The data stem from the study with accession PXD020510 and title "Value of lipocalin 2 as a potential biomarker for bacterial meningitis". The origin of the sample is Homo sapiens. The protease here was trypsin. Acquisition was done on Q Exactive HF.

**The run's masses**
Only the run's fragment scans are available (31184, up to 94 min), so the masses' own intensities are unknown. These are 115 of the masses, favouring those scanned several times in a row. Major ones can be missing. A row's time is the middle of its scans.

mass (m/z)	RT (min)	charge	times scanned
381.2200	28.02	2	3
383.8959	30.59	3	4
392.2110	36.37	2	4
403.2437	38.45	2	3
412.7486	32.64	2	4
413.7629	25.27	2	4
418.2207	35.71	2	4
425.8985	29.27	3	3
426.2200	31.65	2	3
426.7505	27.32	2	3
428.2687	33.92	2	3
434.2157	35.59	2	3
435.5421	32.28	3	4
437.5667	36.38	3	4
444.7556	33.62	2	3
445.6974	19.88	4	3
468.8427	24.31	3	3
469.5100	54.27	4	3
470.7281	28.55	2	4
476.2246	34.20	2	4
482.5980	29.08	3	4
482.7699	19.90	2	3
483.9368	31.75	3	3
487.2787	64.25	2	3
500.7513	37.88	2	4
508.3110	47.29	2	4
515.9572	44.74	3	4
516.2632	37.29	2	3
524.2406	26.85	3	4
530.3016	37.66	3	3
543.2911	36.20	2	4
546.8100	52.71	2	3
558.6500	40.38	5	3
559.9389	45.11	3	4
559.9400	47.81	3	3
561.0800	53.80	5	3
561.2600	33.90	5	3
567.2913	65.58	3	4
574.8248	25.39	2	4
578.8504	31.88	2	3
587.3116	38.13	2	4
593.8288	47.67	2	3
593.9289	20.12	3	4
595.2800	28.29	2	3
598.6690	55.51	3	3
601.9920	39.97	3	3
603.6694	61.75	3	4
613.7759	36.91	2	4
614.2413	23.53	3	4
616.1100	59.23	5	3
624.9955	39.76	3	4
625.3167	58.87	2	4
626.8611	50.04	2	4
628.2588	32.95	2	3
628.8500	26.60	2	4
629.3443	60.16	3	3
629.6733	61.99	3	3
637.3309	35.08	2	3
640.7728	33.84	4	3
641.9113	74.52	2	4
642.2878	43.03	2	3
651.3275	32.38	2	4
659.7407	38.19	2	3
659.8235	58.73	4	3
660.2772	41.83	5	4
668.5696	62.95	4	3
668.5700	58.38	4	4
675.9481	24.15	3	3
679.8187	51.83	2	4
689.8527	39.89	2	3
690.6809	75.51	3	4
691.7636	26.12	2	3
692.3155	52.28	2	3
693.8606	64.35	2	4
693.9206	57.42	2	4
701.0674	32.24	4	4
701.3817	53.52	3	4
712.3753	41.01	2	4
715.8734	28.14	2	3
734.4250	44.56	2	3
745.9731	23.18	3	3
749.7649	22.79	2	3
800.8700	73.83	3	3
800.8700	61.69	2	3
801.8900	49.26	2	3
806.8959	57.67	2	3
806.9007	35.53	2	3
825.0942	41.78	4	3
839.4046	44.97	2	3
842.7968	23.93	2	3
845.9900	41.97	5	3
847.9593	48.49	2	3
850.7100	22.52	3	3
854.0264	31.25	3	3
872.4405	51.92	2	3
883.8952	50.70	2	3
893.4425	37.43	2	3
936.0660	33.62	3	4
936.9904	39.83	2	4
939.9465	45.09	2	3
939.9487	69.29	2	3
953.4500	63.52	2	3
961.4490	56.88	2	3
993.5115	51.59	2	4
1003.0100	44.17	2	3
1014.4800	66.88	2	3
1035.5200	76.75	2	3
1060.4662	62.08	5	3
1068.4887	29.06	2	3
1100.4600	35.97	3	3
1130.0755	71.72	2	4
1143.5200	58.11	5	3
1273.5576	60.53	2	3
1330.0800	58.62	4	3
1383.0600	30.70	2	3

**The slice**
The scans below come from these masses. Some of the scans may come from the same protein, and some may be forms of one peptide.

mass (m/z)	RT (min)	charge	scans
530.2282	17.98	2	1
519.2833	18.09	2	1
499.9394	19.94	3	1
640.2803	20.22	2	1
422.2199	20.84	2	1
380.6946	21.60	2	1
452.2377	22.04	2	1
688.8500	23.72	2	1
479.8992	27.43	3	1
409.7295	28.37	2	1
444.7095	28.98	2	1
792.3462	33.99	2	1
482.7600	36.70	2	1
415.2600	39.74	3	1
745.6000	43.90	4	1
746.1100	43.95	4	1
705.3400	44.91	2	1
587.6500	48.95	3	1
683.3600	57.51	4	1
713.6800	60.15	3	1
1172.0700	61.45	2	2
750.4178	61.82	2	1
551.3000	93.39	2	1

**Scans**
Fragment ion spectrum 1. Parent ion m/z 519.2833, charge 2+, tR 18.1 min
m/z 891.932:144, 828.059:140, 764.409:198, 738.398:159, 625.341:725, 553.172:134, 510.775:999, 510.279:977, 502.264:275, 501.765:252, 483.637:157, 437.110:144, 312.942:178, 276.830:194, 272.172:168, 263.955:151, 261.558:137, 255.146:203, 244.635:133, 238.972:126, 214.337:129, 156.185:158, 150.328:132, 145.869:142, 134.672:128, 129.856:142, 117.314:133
Putative peptide: GARQPQQPR
Est. probability: 90%
Peaks accounted for: 255.15 -> y2-NH3; 272.17 -> y2; 510.28 -> b5; 510.78 -> prec-NH3++; 625.34 -> y5

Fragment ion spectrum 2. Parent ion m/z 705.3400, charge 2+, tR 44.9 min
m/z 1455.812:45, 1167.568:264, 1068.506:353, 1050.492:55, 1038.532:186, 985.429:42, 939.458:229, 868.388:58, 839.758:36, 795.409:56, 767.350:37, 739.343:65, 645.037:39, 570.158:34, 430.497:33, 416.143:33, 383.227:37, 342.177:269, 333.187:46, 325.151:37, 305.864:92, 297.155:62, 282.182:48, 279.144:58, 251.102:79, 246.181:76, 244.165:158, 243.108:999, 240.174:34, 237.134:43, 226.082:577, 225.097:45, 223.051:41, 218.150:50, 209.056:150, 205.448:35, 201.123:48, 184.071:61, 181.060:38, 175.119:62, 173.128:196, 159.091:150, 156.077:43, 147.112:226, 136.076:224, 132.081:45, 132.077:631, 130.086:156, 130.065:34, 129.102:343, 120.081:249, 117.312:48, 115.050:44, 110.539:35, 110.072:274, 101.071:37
Putative peptide: NQVSLTC[+305.0682]LVK
Est. probability: 40%
Peaks accounted for: 101.07 -> immonium Q; 129.10 -> y1-H2O; 130.09 -> y1-NH3; 147.11 -> y1; 173.13 -> int. SL-CO; 201.12 -> int. SL; 225.10 -> b2-H2O; 226.08 -> b2-NH3; 243.11 -> b2; 246.18 -> y2; 325.15 -> b3-NH3; 342.18 -> b3; 868.39 -> y5; 1050.49 -> y7-H2O; 1068.51 -> y7; 1167.57 -> y8

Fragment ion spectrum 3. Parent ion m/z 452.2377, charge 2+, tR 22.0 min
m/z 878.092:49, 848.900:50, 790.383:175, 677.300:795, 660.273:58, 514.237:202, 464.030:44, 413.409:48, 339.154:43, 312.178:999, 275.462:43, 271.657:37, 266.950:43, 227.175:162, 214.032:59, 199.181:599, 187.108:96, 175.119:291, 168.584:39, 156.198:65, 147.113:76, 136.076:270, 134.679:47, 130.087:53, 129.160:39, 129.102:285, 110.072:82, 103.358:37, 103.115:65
Putative peptide: IIYSDHR
Est. probability: 98%
Peaks accounted for: 110.07 -> immonium H; 136.08 -> immonium Y; 175.12 -> y1; 199.18 -> a2; 227.18 -> b2; 312.18 -> y2; 339.15 -> y5++; 514.24 -> y4; 660.27 -> y5-NH3; 677.30 -> y5; 790.38 -> y6

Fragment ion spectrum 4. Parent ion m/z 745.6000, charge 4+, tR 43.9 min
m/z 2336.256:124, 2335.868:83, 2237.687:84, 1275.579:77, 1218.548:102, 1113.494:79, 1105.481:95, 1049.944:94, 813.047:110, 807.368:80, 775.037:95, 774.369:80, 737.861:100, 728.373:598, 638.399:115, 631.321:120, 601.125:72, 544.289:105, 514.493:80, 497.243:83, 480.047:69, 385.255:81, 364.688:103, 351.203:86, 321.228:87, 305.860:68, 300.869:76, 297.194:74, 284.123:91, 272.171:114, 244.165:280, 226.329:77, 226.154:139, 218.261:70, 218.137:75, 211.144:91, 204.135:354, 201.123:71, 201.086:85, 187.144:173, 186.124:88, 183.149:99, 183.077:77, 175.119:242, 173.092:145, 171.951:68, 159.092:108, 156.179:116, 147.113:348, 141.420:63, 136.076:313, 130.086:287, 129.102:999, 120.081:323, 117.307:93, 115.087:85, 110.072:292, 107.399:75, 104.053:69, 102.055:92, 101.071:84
Putative peptide: KPIWLSQM[+15.9949]SCSGREATLQ[+0.9840]DCPSGPWGK
Est. probability: 45%
Next best: KPIWLSQ[+0.9840]M[+15.9949]SCSGREATLQDCPSGPWGK [25%]; KPIWLSQM[+15.9949]SCSGREATLQDCPSGPWGK with an M+1 precursor [20%]
Fragments explained for the first candidate: 101.07 -> immonium Q; 102.06 -> immonium E; 104.05 -> immonium M; 129.10 -> y1-H2O; 130.09 -> y1-NH3; 147.11 -> y1; 159.09 -> immonium W; 186.12 -> y2-H2O; 204.14 -> y2; 226.15 -> b2; 321.23 -> b3-H2O; 364.69 -> y7++; 544.29 -> y5; 631.32 -> y6; 638.40 -> b5; 728.37 -> y7; 1218.55 -> b22++

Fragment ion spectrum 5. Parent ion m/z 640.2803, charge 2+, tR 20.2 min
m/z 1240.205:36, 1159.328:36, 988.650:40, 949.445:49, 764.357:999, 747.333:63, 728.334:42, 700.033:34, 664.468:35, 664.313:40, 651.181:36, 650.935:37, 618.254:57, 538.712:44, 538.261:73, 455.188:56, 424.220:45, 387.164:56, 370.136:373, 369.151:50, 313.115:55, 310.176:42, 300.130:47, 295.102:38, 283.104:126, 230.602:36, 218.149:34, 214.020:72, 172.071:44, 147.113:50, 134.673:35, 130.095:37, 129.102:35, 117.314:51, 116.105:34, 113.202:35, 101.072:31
Putative peptide: ESNGQPENNYK
Est. probability: 99%
Peaks accounted for: 101.07 -> immonium Q; 129.10 -> y1-H2O; 147.11 -> y1; 172.07 -> int. NG; 300.13 -> int. NGQ; 310.18 -> y2; 313.12 -> b3-H2O; 370.14 -> b4-H2O; 387.16 -> int. SNGQ; 424.22 -> y3; 455.19 -> int. PENN; 538.26 -> y4; 618.25 -> int. PENNY; 747.33 -> y6-NH3; 764.36 -> y6; 949.45 -> y8

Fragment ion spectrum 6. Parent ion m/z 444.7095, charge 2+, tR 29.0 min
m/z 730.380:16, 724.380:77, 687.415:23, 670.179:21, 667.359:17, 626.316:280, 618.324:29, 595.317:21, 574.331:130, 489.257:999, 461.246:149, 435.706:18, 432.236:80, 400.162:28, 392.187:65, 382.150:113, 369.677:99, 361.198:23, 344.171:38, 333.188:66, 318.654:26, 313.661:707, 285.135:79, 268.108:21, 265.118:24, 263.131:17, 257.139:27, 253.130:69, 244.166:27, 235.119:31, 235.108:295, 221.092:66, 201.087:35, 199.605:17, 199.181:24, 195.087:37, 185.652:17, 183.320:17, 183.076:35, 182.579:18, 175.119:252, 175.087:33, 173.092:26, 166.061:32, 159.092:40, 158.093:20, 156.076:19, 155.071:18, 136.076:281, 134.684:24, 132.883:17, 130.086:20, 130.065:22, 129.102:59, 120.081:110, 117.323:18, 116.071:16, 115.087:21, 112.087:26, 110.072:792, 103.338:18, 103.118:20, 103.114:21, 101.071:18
Putative peptide: DFHGAWR
Est. probability: 98%
Peaks accounted for: 110.07 -> immonium H; 112.09 -> immonium R-NH3; 120.08 -> immonium F; 158.09 -> y1-NH3; 159.09 -> immonium W; 175.12 -> y1; 195.09 -> int. HG; 235.11 -> a2; 257.14 -> int. FH-CO; 285.14 -> int. FH; 313.66 -> y5++; 344.17 -> y2-NH3; 361.20 -> y2; 382.15 -> b3-H2O; 400.16 -> b3; 432.24 -> y3; 435.71 -> prec-H2O++; 489.26 -> y4; 626.32 -> y5

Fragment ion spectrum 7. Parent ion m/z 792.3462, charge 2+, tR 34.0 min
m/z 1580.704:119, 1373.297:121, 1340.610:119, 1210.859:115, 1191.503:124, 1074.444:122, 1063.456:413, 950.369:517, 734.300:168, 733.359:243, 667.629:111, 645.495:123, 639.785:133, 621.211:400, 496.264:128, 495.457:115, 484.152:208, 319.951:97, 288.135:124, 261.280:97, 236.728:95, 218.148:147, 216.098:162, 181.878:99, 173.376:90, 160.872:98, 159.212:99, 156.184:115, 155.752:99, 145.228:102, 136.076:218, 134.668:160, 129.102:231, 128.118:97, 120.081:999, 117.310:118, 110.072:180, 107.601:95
Putative peptide: GTFSQLSELHC[+119.0041]DK
Est. probability: 40%
Peaks accounted for: 110.07 -> immonium H; 120.08 -> immonium F; 129.10 -> y1-H2O; 216.10 -> int. SQ; 288.14 -> b3-H2O; 484.15 -> y3; 621.21 -> y4; 639.79 -> y10++; 734.30 -> y5; 950.37 -> y7; 1063.46 -> y8; 1191.50 -> y9

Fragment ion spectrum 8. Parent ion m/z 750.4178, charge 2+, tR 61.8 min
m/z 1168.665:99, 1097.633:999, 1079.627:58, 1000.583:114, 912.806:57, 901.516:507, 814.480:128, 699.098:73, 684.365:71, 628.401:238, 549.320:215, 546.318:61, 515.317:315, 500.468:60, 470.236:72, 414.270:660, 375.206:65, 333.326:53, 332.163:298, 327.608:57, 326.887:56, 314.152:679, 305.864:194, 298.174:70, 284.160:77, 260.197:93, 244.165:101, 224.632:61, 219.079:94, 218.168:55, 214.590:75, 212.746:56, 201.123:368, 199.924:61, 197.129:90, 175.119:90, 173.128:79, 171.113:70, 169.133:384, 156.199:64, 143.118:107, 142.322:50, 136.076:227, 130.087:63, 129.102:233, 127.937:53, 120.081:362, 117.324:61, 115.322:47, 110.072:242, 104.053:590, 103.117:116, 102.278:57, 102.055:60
Putative peptide: LSMAPVSWITPGLK
Est. probability: 99%
Peaks accounted for: 104.05 -> immonium M; 129.10 -> y1-H2O; 130.09 -> y1-NH3; 143.12 -> int. GL-CO; 169.13 -> int. PV-CO; 171.11 -> int. GL; 173.13 -> a2; 197.13 -> int. PV; 201.12 -> b2; 219.08 -> int. SM; 260.20 -> y2; 284.16 -> int. PVS; 314.15 -> b3-H2O; 332.16 -> b3; 414.27 -> y4; 470.24 -> int. PVSW; 515.32 -> y5; 549.32 -> y10++; 628.40 -> y6; 814.48 -> y7; 901.52 -> y8; 1000.58 -> y9; 1079.63 -> y10-H2O; 1097.63 -> y10; 1168.67 -> y11

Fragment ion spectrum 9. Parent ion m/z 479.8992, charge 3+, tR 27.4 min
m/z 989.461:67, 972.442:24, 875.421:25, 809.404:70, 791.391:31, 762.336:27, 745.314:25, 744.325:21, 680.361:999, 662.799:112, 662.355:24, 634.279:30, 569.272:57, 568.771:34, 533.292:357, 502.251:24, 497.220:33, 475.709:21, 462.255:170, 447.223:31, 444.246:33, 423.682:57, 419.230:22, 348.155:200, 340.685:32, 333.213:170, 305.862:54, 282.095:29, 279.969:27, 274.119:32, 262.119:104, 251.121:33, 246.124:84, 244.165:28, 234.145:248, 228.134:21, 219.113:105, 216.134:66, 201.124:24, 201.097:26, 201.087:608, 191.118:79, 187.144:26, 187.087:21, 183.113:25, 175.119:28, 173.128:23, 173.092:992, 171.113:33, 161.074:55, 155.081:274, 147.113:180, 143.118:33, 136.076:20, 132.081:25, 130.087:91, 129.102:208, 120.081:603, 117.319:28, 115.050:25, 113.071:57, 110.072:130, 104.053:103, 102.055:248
Putative peptide: LGMFNIQHC[+119.0041]KK
Est. probability: 35%
Peaks accounted for: 104.05 -> immonium M; 110.07 -> immonium H; 120.08 -> immonium F; 129.10 -> y1-H2O; 130.09 -> y1-NH3; 143.12 -> a2; 147.11 -> y1; 171.11 -> b2; 497.22 -> y3; 568.77 -> y8++; 634.28 -> y4; 662.80 -> y10++; 745.31 -> y5-NH3; 762.34 -> y5; 875.42 -> y6; 972.44 -> y7-NH3; 989.46 -> y7

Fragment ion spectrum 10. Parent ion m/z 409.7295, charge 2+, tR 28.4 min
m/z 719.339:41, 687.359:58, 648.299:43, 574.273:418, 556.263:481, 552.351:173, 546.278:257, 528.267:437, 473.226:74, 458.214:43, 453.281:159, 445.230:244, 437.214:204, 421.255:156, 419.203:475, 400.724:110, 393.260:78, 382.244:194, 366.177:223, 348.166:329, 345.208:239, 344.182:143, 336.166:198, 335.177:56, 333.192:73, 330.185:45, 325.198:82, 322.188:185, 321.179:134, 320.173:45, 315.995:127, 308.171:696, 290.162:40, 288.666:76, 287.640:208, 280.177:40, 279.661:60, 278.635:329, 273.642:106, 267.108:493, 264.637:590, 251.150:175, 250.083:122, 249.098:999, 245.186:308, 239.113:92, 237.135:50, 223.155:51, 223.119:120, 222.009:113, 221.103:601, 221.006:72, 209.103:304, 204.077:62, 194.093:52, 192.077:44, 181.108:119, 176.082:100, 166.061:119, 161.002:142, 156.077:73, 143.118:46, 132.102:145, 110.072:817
Putative peptide: EHVAHLL
Est. probability: 99%
Peaks accounted for: 110.07 -> immonium H; 132.10 -> y1; 181.11 -> int. AH-CO; 209.10 -> int. AH; 223.16 -> int. HL-CO; 237.14 -> int. HV; 239.11 -> a2; 245.19 -> y2; 249.10 -> b2-H2O; 251.15 -> int. HL; 267.11 -> b2; 278.64 -> b5-H2O++; 287.64 -> b5++; 308.17 -> int. HVA; 322.19 -> int. AHL; 335.18 -> b6-H2O++; 344.18 -> b6++; 345.21 -> y6++; 348.17 -> b3-H2O; 366.18 -> b3; 382.24 -> y3; 400.72 -> prec-H2O++; 419.20 -> b4-H2O; 421.26 -> int. VAHL; 437.21 -> b4; 445.23 -> int. HVAH; 453.28 -> y4; 546.28 -> a5; 552.35 -> y5; 556.26 -> b5-H2O; 574.27 -> b5; 687.36 -> b6

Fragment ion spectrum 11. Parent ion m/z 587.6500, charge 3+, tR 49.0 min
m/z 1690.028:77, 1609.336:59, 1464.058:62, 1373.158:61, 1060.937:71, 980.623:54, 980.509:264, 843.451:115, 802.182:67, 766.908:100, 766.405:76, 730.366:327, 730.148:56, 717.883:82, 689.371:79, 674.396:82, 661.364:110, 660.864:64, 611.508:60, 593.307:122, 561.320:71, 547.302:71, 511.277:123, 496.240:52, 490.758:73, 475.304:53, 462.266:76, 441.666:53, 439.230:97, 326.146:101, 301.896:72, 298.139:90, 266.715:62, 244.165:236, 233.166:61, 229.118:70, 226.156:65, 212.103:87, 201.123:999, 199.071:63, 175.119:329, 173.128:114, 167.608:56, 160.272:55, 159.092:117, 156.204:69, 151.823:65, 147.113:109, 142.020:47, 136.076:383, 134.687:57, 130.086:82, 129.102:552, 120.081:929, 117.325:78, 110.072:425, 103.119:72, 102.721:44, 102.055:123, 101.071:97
Putative peptide: TVSLEHLQREYASVK with an M+1 precursor
Est. probability: 80%
Peaks accounted for: 101.07 -> immonium Q; 102.06 -> immonium E; 110.07 -> immonium H; 129.10 -> y1-H2O; 130.09 -> y1-NH3; 136.08 -> immonium Y; 147.11 -> y1; 173.13 -> a2; 201.12 -> b2; 490.76 -> y8++; 547.30 -> y9++; 980.51 -> y8

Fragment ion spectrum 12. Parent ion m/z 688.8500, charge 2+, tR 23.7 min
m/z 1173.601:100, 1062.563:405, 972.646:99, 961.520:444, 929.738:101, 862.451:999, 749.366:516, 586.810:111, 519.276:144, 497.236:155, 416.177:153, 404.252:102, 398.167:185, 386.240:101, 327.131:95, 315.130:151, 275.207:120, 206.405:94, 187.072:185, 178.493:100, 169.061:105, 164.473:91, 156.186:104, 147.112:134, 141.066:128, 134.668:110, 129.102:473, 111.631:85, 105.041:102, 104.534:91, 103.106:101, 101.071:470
Putative peptide: ADQTVLTEDEKK
Est. probability: 99%
Peaks accounted for: 101.07 -> immonium Q; 129.10 -> y1-H2O; 147.11 -> y1; 169.06 -> b2-H2O; 187.07 -> b2; 275.21 -> y2; 315.13 -> b3; 386.24 -> y3-H2O; 398.17 -> b4-H2O; 404.25 -> y3; 416.18 -> b4; 497.24 -> b5-H2O; 519.28 -> y4; 586.81 -> y10-H2O++; 749.37 -> y6; 862.45 -> y7; 961.52 -> y8; 1062.56 -> y9; 1173.60 -> y10-NH3

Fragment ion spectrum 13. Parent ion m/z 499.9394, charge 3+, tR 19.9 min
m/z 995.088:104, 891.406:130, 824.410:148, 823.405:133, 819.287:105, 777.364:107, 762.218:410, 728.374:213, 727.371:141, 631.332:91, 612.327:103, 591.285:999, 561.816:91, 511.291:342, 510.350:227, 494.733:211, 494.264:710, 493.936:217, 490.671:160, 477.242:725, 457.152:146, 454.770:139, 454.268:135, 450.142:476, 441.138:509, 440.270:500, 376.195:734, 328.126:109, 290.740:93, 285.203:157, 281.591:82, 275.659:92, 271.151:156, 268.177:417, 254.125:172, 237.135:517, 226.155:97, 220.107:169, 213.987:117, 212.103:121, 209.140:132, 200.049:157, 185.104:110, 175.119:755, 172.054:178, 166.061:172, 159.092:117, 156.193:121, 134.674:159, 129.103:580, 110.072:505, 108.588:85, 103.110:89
Putative peptide: KRPKPGGWNTGGSR
Est. probability: 99%
Peaks accounted for: 159.09 -> immonium W; 175.12 -> y1; 212.10 -> int. PGG; 226.16 -> int. PK; 268.18 -> b2-NH3; 285.20 -> b2; 376.20 -> y4; 454.27 -> b8++; 454.77 -> b8++ M+1; 477.24 -> y5; 493.94 -> prec-H2O+++; 494.26 -> prec-NH3+++; 494.73 -> y10++; 510.35 -> b4; 511.29 -> b9++; 561.82 -> b10++; 591.29 -> y6; 777.36 -> y7; 891.41 -> y9

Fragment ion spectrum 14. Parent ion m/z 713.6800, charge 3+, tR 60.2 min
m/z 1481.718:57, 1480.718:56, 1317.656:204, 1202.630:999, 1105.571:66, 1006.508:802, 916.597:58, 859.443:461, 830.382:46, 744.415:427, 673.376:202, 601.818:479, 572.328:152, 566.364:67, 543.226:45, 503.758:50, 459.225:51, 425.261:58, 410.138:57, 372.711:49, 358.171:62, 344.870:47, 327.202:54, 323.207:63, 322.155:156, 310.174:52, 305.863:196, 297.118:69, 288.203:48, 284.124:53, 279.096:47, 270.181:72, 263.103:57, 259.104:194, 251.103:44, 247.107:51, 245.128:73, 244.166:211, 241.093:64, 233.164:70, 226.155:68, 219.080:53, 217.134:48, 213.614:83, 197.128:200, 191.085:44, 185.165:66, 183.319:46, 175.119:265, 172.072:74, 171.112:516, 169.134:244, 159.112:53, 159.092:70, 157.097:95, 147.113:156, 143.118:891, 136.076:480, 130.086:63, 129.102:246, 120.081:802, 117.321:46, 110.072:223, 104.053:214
Putative peptide: GIVGNSMYDPVFDATFHLR
Est. probability: 99%
Peaks accounted for: 104.05 -> immonium M; 110.07 -> immonium H; 120.08 -> immonium F; 129.10 -> int. VG-CO; 136.08 -> immonium Y; 143.12 -> a2; 157.10 -> int. VG; 169.13 -> int. PV-CO; 171.11 -> b2; 172.07 -> int. GN; 175.12 -> y1; 191.09 -> int. SM-CO; 197.13 -> int. PV; 219.08 -> int. SM; 241.09 -> int. GNS-H2O; 251.10 -> int. YD-CO; 259.10 -> int. GNS; 263.10 -> int. FD; 270.18 -> b3; 279.10 -> int. YD; 288.20 -> y2; 327.20 -> b4; 358.17 -> int. VGNS; 372.71 -> y6++; 410.14 -> int. MYD; 425.26 -> y3; 459.23 -> int. DPVF; 503.76 -> y8++; 572.33 -> y4; 601.82 -> y10++; 673.38 -> y5; 744.42 -> y6; 859.44 -> y7; 1006.51 -> y8; 1105.57 -> y9; 1202.63 -> y10; 1317.66 -> y11; 1480.72 -> y12; 1481.72 -> y12 M+1

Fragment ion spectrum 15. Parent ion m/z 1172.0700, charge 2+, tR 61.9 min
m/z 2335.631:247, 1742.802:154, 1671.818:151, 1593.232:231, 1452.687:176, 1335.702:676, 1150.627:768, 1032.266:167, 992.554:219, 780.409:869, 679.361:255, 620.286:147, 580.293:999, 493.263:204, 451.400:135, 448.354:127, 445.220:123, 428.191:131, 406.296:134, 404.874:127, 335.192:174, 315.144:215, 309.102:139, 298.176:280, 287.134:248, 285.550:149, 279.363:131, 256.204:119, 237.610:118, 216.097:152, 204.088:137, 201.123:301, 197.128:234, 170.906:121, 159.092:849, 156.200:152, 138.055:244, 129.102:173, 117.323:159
Putative peptide: TAM(ox)FFAHWGQGTLVTVSSASTK
Est. probability: 85%
Peaks accounted for: 129.10 -> y1-H2O; 159.09 -> immonium W; 201.12 -> int. VT; 287.13 -> int. QGT; 335.19 -> y3; 493.26 -> y5; 580.29 -> y6; 679.36 -> y7; 780.41 -> y8; 992.55 -> y10; 1150.63 -> y12; 1335.70 -> y14

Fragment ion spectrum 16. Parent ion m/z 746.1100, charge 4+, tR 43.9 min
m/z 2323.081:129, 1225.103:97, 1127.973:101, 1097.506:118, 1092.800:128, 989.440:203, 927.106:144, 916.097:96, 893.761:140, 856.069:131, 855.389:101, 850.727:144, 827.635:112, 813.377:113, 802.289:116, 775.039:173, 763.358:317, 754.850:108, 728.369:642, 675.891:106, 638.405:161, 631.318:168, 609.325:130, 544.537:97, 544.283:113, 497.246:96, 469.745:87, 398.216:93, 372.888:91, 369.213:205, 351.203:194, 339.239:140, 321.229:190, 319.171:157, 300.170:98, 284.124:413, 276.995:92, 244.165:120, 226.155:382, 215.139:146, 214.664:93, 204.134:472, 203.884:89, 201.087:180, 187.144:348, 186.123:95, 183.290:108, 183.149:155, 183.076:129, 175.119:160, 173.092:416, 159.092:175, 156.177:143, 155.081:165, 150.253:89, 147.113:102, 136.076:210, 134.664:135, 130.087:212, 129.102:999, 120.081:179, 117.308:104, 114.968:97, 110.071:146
Putative peptide: KPIWLSQM[+15.9949]SCSGREATLQDCPSGPWGK with an M+3 precursor
Est. probability: 75%
Next best: KPIWLSQM[+15.9949]SCSGREATLQ[+0.9840]DCPSGPWGK with an M+2 precursor [5%]; KPIWLSQ[+0.9840]M[+15.9949]SCSGREATLQDCPSGPWGK with an M+2 precursor [5%]
Fragments explained for the first candidate: 129.10 -> y1-H2O; 130.09 -> y1-NH3; 147.11 -> y1; 159.09 -> immonium W; 186.12 -> y2-H2O; 204.13 -> y2; 226.16 -> b2; 321.23 -> b3-H2O; 339.24 -> b3; 544.28 -> y5; 631.32 -> y6; 638.41 -> b5; 728.37 -> y7; 813.38 -> y8-H2O

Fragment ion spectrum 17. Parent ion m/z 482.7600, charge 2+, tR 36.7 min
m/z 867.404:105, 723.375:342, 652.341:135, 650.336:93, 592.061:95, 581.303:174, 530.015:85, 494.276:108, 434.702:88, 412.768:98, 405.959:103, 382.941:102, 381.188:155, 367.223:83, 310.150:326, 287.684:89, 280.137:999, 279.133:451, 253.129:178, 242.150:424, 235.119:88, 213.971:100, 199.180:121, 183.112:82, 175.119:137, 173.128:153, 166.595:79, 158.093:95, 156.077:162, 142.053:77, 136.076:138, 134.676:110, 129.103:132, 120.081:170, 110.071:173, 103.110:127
Putative peptide: AGLAASLAGPH
Est. probability: 99%
Peaks accounted for: 110.07 -> immonium H; 156.08 -> y1; 235.12 -> y2-H2O; 242.15 -> b3; 253.13 -> y2; 310.15 -> y3; 381.19 -> y4; 494.28 -> y5; 581.30 -> y6; 652.34 -> y7; 723.38 -> y8

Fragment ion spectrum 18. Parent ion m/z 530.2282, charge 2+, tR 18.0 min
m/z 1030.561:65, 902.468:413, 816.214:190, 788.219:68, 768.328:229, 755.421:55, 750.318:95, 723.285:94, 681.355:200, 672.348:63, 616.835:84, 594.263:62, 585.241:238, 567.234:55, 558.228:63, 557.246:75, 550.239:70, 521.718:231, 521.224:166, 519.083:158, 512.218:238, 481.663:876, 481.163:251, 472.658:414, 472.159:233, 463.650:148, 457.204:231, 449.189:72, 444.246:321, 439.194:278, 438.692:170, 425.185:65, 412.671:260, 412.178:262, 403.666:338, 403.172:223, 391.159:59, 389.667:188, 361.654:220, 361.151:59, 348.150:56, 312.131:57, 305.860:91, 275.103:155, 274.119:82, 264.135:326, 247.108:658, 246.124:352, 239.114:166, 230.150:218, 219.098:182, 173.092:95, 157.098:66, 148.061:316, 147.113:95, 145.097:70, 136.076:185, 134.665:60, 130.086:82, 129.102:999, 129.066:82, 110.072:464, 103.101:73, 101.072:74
Putative peptide: QYSSHHTAE
Est. probability: 99%
Peaks accounted for: 101.07 -> a1; 110.07 -> immonium H; 136.08 -> immonium Y; 148.06 -> y1; 219.10 -> y2; 264.14 -> a2; 274.12 -> b2-H2O; 275.10 -> b2-NH3; 312.13 -> int. SSH; 361.15 -> b3-H2O; 361.65 -> b6-H2O++; 412.18 -> b7-H2O++; 412.67 -> b7-NH3++; 439.19 -> y4-H2O; 449.19 -> int. SSHH; 457.20 -> y4; 521.22 -> prec-H2O++; 521.72 -> prec-NH3++; 585.24 -> b5-H2O; 594.26 -> y5; 723.29 -> b6-NH3; 750.32 -> y7-H2O; 768.33 -> y7

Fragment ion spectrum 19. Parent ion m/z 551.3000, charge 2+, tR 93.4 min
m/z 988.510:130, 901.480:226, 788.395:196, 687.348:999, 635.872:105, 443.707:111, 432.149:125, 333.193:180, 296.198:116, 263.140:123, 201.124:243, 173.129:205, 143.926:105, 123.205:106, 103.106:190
Putative peptide: LSLTPEQWK
Est. probability: 99%
Peaks accounted for: 173.13 -> a2; 201.12 -> b2; 296.20 -> b3-H2O; 333.19 -> y2; 687.35 -> y5; 788.40 -> y6; 901.48 -> y7; 988.51 -> y8

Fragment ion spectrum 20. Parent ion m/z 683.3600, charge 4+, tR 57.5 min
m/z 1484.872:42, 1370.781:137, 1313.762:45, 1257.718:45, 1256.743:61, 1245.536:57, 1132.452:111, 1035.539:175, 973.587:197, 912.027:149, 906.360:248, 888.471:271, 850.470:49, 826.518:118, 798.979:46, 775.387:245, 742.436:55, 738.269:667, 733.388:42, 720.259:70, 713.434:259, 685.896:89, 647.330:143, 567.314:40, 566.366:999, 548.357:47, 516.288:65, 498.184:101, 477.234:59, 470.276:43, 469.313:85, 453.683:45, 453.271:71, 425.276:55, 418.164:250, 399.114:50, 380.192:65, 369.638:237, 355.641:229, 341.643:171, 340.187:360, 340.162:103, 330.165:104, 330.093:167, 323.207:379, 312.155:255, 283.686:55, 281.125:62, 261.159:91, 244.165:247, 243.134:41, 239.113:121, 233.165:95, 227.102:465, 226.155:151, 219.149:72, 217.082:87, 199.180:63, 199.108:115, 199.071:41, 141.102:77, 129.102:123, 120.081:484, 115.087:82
Putative peptide: THTCPPCPAPELLGGPSVFLFPPKPK
Est. probability: 90%
Peaks accounted for: 120.08 -> immonium F; 129.10 -> y1-H2O; 226.16 -> y2-H2O; 239.11 -> b2; 244.17 -> y2; 283.69 -> y5++; 323.21 -> int. PPK; 340.16 -> b3; 340.19 -> int. PEL; 453.27 -> int. PELL; 469.31 -> y4; 470.28 -> int. FPPK; 566.37 -> y5; 567.31 -> int. PELLGG; 685.90 -> y13++; 713.43 -> y6; 742.44 -> y14++; 798.98 -> y15++; 826.52 -> y7; 912.03 -> y17++; 973.59 -> y8; 1256.74 -> y11; 1313.76 -> y12; 1370.78 -> y13

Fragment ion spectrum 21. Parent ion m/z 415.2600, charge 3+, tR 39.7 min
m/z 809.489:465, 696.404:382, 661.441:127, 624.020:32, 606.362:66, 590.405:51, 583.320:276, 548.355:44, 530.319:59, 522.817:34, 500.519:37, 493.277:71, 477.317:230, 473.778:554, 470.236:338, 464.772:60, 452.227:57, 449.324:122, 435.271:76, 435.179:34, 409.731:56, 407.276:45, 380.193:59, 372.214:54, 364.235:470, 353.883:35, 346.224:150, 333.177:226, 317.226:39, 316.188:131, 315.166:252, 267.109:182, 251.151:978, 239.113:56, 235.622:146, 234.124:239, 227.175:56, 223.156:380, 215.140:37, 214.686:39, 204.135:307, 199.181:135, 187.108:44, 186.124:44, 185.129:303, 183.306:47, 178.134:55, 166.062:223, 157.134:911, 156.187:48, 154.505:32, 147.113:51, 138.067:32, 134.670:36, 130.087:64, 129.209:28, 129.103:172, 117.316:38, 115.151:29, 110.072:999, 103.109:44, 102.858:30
Putative peptide: ALLHLLLHEGK
Est. probability: 99%
Peaks accounted for: 110.07 -> immonium H; 129.10 -> y1-H2O; 130.09 -> y1-NH3; 147.11 -> y1; 157.13 -> a2; 185.13 -> b2; 186.12 -> y2-H2O; 187.11 -> y2-NH3; 199.18 -> int. LL-CO; 204.14 -> y2; 223.16 -> int. LH-CO; 227.18 -> int. LL; 235.62 -> y4++; 239.11 -> int. HE-CO; 251.15 -> int. LH; 267.11 -> int. HE; 315.17 -> y3-H2O; 316.19 -> y8+++; 333.18 -> y3; 353.88 -> y9+++; 364.24 -> int. LLH; 380.19 -> int. LHE; 407.28 -> a4; 435.27 -> b4; 452.23 -> y4-H2O; 464.77 -> y8-H2O++; 470.24 -> y4; 473.78 -> y8++; 477.32 -> int. LLHL; 493.28 -> int. LLHE; 530.32 -> y9++; 548.36 -> b5; 583.32 -> y5; 661.44 -> b6; 696.40 -> y6; 809.49 -> y7

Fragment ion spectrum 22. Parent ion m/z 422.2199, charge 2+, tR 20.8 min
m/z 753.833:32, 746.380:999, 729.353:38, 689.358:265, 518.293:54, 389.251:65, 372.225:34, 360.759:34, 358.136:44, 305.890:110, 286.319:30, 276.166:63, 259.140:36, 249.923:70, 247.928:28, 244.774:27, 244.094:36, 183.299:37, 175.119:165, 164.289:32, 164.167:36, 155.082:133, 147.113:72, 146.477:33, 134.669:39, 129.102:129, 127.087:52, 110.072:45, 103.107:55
Putative peptide: PGGNEITR
Est. probability: 99%
Peaks accounted for: 127.09 -> a2; 155.08 -> b2; 175.12 -> y1; 244.09 -> int. NE; 259.14 -> y2-NH3; 276.17 -> y2; 358.14 -> int. GGNE; 372.23 -> y3-NH3; 389.25 -> y3; 518.29 -> y4; 689.36 -> y6; 729.35 -> y7-NH3; 746.38 -> y7

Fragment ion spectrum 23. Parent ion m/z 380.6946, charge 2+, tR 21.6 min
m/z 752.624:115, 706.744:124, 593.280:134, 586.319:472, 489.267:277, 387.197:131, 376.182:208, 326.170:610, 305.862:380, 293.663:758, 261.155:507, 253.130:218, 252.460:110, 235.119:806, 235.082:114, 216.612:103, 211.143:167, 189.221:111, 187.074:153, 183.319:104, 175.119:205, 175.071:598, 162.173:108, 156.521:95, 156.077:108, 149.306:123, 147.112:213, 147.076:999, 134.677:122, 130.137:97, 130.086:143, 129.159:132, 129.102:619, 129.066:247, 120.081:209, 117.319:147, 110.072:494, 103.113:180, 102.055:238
Putative peptide: SSPLDNK
Est. probability: 99%
Peaks accounted for: 129.10 -> y1-H2O; 130.09 -> y1-NH3; 147.08 -> a2; 147.11 -> y1; 175.07 -> b2; 261.16 -> y2; 293.66 -> y5++; 326.17 -> int. PLD; 376.18 -> y3; 489.27 -> y4; 586.32 -> y5

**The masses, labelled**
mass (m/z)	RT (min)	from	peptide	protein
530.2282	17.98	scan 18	QYSSHHTAE	CHGB
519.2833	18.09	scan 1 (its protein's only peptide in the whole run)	GARQPQQPR	SCAI (rests on one peptide)
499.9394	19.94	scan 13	KRPKPGGWNTGGSR	PRNP
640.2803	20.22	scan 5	ESNGQPENNYK	Immunoglobulin gamma-1 heavy chain (P0DOX5) (or a close relative)
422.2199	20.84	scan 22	PGGNEITR	FGA
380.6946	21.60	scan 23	SSPLDNK	SCG3
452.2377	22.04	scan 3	IIYSDHR	ADA2
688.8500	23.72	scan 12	ADQTVLTEDEKK	CHGB
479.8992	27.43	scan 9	LGMFNIQHC[+119.0041]KK (only a guess)	SERPINA1, if the peptide is right
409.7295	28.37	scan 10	EHVAHLL	ORM2
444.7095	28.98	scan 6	DFHGAWR	CHI3L1
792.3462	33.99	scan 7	GTFSQLSELHC[+119.0041]DK (only a guess)	HBD (or a close relative), if the peptide is right
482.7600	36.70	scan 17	AGLAASLAGPH	SOD3
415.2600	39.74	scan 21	ALLHLLLHEGK	C4B (or a close relative)
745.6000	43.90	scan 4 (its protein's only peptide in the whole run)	KPIWLSQM[+15.9949]SCSGREATLQ[+0.9840]DCPSGPWGK (uncertain)	CD5L (rests on one peptide)
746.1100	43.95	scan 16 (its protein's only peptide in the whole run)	KPIWLSQM[+15.9949]SCSGREATLQDCPSGPWGK with an M+3 precursor (uncertain)	CD5L (rests on one peptide)
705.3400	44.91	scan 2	NQVSLTC[+305.0682]LVK (only a guess)	Immunoglobulin gamma-1 heavy chain (P0DOX5) (or a close relative), if the peptide is right
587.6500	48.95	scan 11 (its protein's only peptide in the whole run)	TVSLEHLQREYASVK with an M+1 precursor (uncertain)	CDK5RAP2, if the peptide is right (rests on one peptide)
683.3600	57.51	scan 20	THTCPPCPAPELLGGPSVFLFPPKPK	Immunoglobulin gamma-1 heavy chain (P0DOX5) (or a close relative)
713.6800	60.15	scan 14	GIVGNSMYDPVFDATFHLR	ENPP2
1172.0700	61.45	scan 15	TAM(ox)FFAHWGQGTLVTVSSASTK	Immunoglobulin gamma-1 heavy chain (P0DOX5)
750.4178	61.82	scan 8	LSMAPVSWITPGLK	A1BG
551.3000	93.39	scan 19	LSLTPEQWK	Immunoglobulin lambda-1 light chain (P0DOX8) (or a close relative)

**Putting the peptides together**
- Scans 5, 15 and 20: 3 peptides of Immunoglobulin gamma-1 heavy chain (P0DOX5). These scans cover residues 102-123, 225-250 and 384-394 of its 449 residues. 2 of the peptides could also come from a close relative. Scan 2 may belong here too.
- Scans 12 and 18: 2 peptides of Secretogranin-1 (CHGB, P05060). These scans cover residues 505-513 and 643-654 of its 677 residues.